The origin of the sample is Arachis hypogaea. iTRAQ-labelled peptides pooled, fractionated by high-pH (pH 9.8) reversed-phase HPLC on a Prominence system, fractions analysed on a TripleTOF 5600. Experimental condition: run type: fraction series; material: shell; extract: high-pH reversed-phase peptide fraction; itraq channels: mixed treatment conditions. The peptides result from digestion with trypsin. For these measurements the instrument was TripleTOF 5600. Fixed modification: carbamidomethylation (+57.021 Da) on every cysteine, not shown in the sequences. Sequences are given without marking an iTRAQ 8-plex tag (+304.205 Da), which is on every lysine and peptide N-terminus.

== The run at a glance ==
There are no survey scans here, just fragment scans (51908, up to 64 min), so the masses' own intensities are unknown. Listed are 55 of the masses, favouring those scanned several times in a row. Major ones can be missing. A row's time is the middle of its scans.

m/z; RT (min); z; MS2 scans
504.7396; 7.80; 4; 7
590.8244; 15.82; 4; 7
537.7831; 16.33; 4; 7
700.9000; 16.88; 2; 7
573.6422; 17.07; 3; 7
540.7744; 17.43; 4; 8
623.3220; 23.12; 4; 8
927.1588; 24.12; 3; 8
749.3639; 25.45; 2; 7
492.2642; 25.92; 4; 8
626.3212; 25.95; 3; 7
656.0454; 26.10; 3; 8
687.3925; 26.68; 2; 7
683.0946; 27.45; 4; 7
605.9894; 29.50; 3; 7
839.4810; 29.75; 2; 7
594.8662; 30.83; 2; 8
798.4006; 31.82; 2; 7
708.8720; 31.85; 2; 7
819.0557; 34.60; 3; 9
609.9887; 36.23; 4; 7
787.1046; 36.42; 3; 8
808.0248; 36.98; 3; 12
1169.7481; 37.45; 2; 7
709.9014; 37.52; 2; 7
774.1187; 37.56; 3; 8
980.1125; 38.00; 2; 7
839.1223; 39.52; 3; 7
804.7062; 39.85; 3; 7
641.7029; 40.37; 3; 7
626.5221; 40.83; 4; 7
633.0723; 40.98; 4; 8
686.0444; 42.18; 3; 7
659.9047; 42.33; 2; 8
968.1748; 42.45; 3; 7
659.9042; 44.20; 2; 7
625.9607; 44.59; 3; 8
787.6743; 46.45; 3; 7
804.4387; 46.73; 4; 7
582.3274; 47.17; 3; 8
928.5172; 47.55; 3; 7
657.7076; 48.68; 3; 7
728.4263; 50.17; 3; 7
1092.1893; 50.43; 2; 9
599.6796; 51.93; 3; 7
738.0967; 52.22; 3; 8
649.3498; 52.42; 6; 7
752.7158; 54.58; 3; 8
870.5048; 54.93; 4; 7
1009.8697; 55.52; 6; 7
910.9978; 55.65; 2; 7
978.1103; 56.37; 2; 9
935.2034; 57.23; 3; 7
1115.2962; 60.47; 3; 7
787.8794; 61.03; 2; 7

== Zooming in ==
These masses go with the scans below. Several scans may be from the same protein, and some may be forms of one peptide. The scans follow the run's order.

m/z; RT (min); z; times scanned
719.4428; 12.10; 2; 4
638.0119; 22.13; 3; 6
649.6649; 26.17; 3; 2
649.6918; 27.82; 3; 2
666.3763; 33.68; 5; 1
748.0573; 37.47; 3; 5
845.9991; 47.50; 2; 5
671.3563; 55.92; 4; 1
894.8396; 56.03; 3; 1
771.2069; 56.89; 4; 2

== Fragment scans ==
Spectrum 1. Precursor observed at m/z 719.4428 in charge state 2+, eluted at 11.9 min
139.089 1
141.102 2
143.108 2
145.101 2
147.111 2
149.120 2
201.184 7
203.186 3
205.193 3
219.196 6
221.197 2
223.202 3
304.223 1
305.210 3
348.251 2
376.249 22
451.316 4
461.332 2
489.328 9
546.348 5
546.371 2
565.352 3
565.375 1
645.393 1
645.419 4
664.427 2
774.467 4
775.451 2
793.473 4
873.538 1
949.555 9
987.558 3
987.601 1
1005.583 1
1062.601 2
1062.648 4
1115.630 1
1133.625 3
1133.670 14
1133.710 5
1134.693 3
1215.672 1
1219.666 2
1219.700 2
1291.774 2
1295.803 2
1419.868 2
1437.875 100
Likeliest peptide: AIGVEVNK (99%)
Source protein: 60S ribosomal protein (Ahy_B06g080446, A0A444YI37)
Interpreted peaks:
- intact tag, 305.210
- a1, 348.251
- b1, 376.249
- y1, 451.316
- a2, 461.332
- b2, 489.328
- b3, 546.348
- y2, 565.352
- b4, 645.419
- y3, 664.427
- b5, 774.467
- y4-H2O, 775.451
- y4, 793.473
- b6, 873.538
- y6, 949.555
- y7, 1062.648
- parent, 1437.875

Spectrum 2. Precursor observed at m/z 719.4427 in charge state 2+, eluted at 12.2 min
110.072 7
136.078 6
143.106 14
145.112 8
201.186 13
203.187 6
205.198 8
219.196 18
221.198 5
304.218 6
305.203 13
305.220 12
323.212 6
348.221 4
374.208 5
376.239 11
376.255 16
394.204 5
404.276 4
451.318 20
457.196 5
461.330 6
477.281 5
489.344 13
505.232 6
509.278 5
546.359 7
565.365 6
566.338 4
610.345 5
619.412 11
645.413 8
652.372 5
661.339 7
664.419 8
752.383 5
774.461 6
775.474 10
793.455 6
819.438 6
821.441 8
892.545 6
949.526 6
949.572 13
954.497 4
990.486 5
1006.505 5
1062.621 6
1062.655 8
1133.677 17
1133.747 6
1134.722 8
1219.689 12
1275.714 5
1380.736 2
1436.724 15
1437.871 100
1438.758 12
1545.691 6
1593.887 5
Same precursor as scan 1 and at about the same time. Shared peaks include that scan's b3, b4, b5, y1, y2, y3, y6 and y7.
Likeliest peptide: AIGVEVNK (99%)
Source protein: 60S ribosomal protein (Ahy_B06g080446, A0A444YI37)
Interpreted peaks:
- b1, 376.255
- y1, 451.318
- a2, 461.330
- b2, 489.344
- b3, 546.359
- y2, 565.365
- b4, 645.413
- y3, 664.419
- b5, 774.461
- y4-H2O, 775.474
- y5, 892.545
- y6, 949.572
- y7, 1062.655

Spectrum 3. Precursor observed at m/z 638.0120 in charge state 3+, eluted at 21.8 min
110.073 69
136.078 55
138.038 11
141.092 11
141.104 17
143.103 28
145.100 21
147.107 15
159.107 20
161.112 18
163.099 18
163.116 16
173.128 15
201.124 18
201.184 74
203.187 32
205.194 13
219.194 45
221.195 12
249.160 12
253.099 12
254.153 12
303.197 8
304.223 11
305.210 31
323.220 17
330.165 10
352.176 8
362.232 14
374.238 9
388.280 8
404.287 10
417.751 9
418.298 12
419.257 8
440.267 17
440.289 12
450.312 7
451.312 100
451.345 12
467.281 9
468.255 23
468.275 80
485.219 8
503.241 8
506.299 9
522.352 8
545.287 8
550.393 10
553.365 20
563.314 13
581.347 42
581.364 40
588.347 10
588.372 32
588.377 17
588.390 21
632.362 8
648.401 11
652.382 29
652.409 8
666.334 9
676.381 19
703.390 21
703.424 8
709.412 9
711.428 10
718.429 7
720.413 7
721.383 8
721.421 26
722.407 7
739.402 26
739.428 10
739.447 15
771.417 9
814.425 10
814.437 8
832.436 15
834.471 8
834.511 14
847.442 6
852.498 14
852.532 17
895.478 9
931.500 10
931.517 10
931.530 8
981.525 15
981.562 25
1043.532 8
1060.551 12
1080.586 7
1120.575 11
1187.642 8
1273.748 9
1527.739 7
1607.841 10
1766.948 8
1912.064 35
Likeliest peptide: YLASLEVEDHK (99%)
Source protein: Uncharacterized protein (Ahy_A01g000080, A0A445EJD7)
Interpreted peaks:
- imm H, 110.073
- imm Y, 136.078
- intact tag, 305.210
- int(SLE), 330.165
- a1, 440.289
- y1, 451.312
- b1, 468.275
- a2, 553.365
- b2, 581.364
- y2, 588.377
- parent-NH3(3+), 632.362
- b3, 652.409
- y3, 703.390
- a4, 711.428
- b4-H2O, 721.421
- b4, 739.428
- y4-H2O, 814.437
- y4, 832.436
- b5-H2O, 834.511
- b5, 852.498
- y5, 931.517
- b6, 981.562
- y6-NH3, 1043.532
- y6, 1060.551
- parent, 1912.064

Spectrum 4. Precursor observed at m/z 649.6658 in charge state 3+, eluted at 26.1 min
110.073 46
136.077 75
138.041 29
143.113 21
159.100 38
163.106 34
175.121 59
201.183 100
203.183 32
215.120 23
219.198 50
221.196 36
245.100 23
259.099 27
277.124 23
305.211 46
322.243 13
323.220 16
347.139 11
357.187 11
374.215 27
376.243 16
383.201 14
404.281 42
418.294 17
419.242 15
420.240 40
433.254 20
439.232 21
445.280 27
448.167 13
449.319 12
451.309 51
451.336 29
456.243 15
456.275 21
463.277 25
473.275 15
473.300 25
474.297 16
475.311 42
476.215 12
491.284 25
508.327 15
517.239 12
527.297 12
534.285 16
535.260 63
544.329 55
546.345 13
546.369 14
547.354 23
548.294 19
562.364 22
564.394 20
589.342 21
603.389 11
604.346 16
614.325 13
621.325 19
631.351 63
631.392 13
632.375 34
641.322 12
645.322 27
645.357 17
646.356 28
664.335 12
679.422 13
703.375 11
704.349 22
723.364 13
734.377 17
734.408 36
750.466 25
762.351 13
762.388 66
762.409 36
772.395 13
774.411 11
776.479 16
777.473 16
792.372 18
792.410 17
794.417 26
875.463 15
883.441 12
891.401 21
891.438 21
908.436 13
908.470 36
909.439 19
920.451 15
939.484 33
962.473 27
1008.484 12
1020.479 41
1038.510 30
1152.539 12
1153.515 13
Likeliest peptide: DDNLFENYSAVAQR selected as M+1 (85%); DDNLFEN(deam)YSAVAQR (10%)
The extra dalton could be deamidation or an isotope peak.
Source protein: Acyl-[acyl-carrier-protein] desaturase (Q9SW87)
Interpreted peaks (best match):
- imm Y, 136.077
- y1, 175.121
- intact tag, 305.211
- y3-NH3, 357.187
- y3, 374.215
- b1, 420.240
- y4, 473.275
- y5-NH3, 527.297
- b2, 535.260
- y5, 544.329
- y6-NH3, 614.325
- a3, 621.325
- y6, 631.351
- b4, 762.388
- y7, 794.417
- b5-H2O, 891.438
- y8, 908.470
- b6-H2O, 1020.479
- b6, 1038.510
- b7, 1152.539

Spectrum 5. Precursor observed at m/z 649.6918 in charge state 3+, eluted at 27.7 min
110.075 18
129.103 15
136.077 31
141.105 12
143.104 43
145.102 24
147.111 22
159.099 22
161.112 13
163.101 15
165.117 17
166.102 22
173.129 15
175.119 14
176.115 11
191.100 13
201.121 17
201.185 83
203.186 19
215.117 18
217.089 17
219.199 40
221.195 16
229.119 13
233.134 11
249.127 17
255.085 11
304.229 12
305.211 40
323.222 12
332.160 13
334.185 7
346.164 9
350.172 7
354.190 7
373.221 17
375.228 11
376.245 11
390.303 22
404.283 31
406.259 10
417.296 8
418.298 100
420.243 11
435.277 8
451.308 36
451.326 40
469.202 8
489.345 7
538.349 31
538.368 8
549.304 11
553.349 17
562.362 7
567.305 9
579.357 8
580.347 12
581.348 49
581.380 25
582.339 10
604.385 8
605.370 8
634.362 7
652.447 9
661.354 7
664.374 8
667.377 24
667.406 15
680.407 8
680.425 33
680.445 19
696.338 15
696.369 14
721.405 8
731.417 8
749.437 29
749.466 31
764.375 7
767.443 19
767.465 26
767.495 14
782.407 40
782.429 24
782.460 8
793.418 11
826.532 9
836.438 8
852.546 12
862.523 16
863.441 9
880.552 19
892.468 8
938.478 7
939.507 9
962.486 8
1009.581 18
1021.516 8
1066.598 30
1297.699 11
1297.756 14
Likeliest peptide: IYVSLEGVDESK (99%)
Source protein: Calcyclin-binding protein (Ahy_B04g070777, A0A444ZJ15)
Interpreted peaks:
- imm Y, 136.077
- intact tag, 305.211
- int(YVS-H2O), 332.160
- int(YVS), 350.172
- a1, 390.303
- b1, 418.298
- y1, 451.326
- y2, 538.349
- b3, 680.425
- b4-H2O, 749.437
- b4, 767.465
- y4, 782.429
- a5, 852.546
- b5-H2O, 862.523
- b5, 880.552
- b6, 1009.581
- b7, 1066.598

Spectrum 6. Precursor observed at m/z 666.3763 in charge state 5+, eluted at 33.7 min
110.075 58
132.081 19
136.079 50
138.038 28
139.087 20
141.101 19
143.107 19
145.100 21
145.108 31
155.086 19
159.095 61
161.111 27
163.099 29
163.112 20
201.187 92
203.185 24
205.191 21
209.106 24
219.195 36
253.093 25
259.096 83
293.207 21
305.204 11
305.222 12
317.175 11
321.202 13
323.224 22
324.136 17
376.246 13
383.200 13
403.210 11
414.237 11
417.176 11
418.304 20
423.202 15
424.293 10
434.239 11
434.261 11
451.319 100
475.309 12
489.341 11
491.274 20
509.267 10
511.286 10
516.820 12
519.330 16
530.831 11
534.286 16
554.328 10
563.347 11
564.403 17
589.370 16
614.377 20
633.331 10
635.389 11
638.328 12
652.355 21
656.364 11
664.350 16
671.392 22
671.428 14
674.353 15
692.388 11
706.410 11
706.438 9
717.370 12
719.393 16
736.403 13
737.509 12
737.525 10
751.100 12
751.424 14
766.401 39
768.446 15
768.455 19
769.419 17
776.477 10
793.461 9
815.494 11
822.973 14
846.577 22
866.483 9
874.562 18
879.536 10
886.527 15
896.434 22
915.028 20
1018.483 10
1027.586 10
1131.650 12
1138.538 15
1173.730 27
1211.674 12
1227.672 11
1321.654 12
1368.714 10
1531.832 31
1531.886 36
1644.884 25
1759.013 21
Likeliest peptide: KHWIGGEDILAVAHDVPIPGYK (99%)
Source protein: Alpha-1,4 glucan phosphorylase (Ahy_A10g047551, A0A445B2U3)
Interpreted peaks:
- imm Y, 136.079
- y1, 451.319
- b8(3+), 511.286
- b3(2+), 530.831
- y2, 614.377
- b6-H2O(2+), 635.389
- y9-H2O(2+), 656.364
- y3, 671.392
- y10-NH3(2+), 692.388
- b1, 737.509
- b15(3+), 751.100
- y4-NH3, 751.424
- y4, 768.455
- b9(2+), 822.973
- a2, 846.577
- b2, 874.562
- b11(2+), 915.028
- b4, 1173.730
- y20(2+), 1227.672
- b8, 1531.832

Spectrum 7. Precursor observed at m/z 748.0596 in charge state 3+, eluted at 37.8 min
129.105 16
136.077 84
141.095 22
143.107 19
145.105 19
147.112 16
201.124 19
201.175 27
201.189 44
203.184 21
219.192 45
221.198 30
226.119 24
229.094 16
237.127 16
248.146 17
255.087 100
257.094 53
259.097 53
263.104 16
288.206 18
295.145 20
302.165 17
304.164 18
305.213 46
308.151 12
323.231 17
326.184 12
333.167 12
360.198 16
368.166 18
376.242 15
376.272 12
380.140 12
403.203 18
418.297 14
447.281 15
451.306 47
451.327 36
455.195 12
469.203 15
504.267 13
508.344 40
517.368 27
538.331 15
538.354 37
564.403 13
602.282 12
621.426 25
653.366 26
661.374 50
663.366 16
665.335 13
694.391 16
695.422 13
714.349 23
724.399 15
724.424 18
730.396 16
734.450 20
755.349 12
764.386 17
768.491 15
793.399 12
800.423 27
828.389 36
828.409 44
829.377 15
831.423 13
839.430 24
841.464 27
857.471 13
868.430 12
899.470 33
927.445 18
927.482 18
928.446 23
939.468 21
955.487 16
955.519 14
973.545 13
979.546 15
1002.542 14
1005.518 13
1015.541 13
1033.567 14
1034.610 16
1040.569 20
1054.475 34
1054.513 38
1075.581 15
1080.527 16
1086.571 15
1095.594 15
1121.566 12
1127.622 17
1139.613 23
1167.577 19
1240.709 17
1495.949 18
Likeliest peptide: AASEEFDLYAFN(deam)AGK (60%)
Source protein: Alpha-1,4 glucan phosphorylase (Ahy_A10g047551, A0A445B2U3), if the peptide is right
Interpreted peaks:
- imm Y, 136.077
- intact tag, 305.213
- b2, 447.281
- y1, 451.327
- y2, 508.344
- b4, 663.366
- y4, 694.391
- y5, 841.464
- b6, 939.468
- b7, 1054.513
- y7, 1075.581
- b8, 1167.577

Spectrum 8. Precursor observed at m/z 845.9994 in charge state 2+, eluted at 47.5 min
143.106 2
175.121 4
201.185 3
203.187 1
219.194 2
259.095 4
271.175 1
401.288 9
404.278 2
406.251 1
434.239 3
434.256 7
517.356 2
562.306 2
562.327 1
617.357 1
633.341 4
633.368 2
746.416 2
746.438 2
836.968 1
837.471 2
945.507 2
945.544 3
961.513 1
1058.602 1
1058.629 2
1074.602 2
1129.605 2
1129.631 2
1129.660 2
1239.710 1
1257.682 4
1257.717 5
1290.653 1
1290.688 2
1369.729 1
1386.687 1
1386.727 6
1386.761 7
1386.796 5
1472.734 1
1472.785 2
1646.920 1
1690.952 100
Likeliest peptide: EQAITNLTDLLR (99%)
Source protein: PCI domain-containing protein (Ahy_A10g048042, A0A445B439)
Interpreted peaks:
- y1, 175.121
- y2-NH3, 271.175
- y3, 401.288
- b1, 434.256
- b2, 562.306
- y5, 617.357
- b3, 633.341
- b4, 746.438
- parent-H2O(2+), 836.968
- parent-NH3(2+), 837.471
- y8, 945.544
- b6, 961.513
- y9, 1058.629
- b7, 1074.602
- y10, 1129.660
- y11-H2O, 1239.710
- y11, 1257.717
- b9, 1290.688
- b10-NH3, 1386.727

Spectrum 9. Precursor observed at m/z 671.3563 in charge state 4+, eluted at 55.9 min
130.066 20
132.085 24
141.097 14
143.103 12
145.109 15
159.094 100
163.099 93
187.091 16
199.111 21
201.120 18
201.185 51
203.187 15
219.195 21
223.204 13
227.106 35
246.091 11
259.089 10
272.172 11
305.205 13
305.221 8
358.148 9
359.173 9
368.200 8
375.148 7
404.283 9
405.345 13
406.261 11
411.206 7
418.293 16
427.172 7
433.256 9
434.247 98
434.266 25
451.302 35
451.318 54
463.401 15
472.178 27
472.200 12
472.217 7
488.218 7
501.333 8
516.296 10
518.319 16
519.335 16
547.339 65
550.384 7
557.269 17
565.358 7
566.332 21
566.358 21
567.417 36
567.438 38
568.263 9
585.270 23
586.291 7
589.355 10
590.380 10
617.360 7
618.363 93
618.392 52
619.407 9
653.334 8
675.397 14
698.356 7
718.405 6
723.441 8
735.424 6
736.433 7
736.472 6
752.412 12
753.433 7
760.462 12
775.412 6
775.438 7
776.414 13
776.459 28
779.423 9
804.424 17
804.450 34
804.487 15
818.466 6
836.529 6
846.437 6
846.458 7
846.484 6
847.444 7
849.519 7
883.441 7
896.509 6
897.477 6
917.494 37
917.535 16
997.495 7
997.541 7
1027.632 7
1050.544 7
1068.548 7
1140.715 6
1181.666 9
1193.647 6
Likeliest peptide: EIAWIPEMNLLATGSWDK (99%)
Source protein: Protein RAE1 (Ahy_B09g094649, A0A444XBW7)
Interpreted peaks:
- imm W, 159.094
- int(MNL), 359.173
- y3-NH3(2+), 368.200
- a1, 406.261
- b1, 434.247
- y1, 451.318
- a2, 519.335
- b2, 547.339
- y2, 566.332
- int(PEMNL), 585.270
- a3, 590.380
- b3, 618.363
- y3, 752.412
- a4, 776.459
- b4, 804.450
- y13(2+), 883.441
- b5, 917.535
- y6, 997.541
- y7-H2O, 1050.544
- y7, 1068.548
- y8, 1181.666

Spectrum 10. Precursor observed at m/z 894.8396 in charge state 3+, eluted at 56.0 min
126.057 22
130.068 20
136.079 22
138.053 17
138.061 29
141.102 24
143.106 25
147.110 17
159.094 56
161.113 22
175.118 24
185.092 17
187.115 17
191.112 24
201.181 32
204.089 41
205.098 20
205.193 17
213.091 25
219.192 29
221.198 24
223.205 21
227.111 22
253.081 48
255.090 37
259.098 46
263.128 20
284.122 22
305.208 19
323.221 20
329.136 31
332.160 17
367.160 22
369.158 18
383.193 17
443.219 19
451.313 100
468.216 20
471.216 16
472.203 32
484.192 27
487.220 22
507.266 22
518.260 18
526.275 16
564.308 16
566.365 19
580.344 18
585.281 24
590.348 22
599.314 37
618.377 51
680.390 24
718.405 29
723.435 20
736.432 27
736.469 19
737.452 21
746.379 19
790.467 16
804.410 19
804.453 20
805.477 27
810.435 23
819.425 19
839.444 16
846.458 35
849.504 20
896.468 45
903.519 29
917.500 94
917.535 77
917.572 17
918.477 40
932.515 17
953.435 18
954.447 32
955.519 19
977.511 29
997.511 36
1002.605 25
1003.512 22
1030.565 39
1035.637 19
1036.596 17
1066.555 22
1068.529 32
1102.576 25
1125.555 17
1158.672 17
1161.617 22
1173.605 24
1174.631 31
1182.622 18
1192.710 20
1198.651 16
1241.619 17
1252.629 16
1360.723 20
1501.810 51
Same neutral mass as scan 9, in a different charge state and at about the same time. Recurring here: scan 9's b3, b4, b5 and y1.
Likeliest peptide: EIAWIPEMNLLATGSWDK (90%)
Source protein: Protein RAE1 (Ahy_B09g094649, A0A444XBW7)
Interpreted peaks:
- imm W, 159.094
- intact tag, 305.208
- y1, 451.313
- y7-NH3(2+), 526.275
- b3, 618.377
- b4, 804.453
- y4, 839.444
- y5, 896.468
- b5, 917.535
- y6, 997.511
- y16(2+), 1068.529
- b10, 1501.810

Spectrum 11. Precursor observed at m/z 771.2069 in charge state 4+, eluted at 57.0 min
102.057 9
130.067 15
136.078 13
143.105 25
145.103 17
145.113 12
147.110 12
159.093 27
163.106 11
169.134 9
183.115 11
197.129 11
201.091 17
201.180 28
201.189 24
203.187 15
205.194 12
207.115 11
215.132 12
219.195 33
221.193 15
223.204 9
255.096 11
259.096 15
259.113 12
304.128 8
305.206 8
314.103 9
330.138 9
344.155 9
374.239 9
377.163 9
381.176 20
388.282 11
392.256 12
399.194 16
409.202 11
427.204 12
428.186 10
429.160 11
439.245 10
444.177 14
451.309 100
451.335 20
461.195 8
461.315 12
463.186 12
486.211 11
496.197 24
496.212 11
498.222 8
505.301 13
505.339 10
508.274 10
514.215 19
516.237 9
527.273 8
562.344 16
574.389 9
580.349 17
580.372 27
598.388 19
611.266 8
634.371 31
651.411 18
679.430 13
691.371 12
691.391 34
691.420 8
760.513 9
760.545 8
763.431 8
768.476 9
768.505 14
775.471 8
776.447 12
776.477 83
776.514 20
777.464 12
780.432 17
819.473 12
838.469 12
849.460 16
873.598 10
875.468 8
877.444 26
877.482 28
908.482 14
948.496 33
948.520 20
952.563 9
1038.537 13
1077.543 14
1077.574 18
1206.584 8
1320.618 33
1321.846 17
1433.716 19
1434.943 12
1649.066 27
Likeliest peptide: SLEGWAEENILTLLKPVEK (99%)
Source protein: Acyl-[acyl-carrier-protein] desaturase (Q9SW87)
Interpreted peaks:
- imm W, 159.093
- y1, 451.309
- y2-H2O, 562.344
- y2, 580.372
- b3, 634.371
- y3, 679.430
- b4, 691.391
- y8(2+), 768.505
- y4, 776.477
- b5, 877.482
- b6, 948.520
- b7, 1077.543
- b8, 1206.584
- b9, 1320.618
- y6, 1321.846
- b10, 1433.716
- y7, 1434.943
- y9, 1649.066

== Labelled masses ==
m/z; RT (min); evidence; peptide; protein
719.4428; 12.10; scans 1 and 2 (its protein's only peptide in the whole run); AIGVEVNK; 60S ribosomal protein (A0A444YI37) (rests on one peptide)
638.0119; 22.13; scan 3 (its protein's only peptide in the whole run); YLASLEVEDHK; Uncharacterized protein (A0A445EJD7) (rests on one peptide)
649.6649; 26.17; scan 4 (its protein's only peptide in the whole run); DDNLFENYSAVAQR selected as M+1; Acyl-[acyl-carrier-protein] desaturase (Q9SW87) (rests on one peptide)
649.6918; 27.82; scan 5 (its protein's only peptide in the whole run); IYVSLEGVDESK; Calcyclin-binding protein (A0A444ZJ15) (rests on one peptide)
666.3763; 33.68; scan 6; KHWIGGEDILAVAHDVPIPGYK; Alpha-1,4 glucan phosphorylase (A0A445B2U3)
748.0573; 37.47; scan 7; AASEEFDLYAFN(deam)AGK (uncertain); Alpha-1,4 glucan phosphorylase (A0A445B2U3), if the peptide is right
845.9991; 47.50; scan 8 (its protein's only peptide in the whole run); EQAITNLTDLLR; PCI domain-containing protein (A0A445B439) (rests on one peptide)
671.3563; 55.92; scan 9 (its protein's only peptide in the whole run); EIAWIPEMNLLATGSWDK; Protein RAE1 (A0A444XBW7) (rests on one peptide)
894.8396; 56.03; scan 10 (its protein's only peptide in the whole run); EIAWIPEMNLLATGSWDK; Protein RAE1 (A0A444XBW7) (rests on one peptide)
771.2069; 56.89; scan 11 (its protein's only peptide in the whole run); SLEGWAEENILTLLKPVEK; Acyl-[acyl-carrier-protein] desaturase (Q9SW87) (rests on one peptide)

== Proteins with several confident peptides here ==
- Scans 4 and 11: 2 peptides of Acyl-[acyl-carrier-protein] desaturase (Q9SW87). These scans cover residues 85-103 and 318-331 of its 409 residues.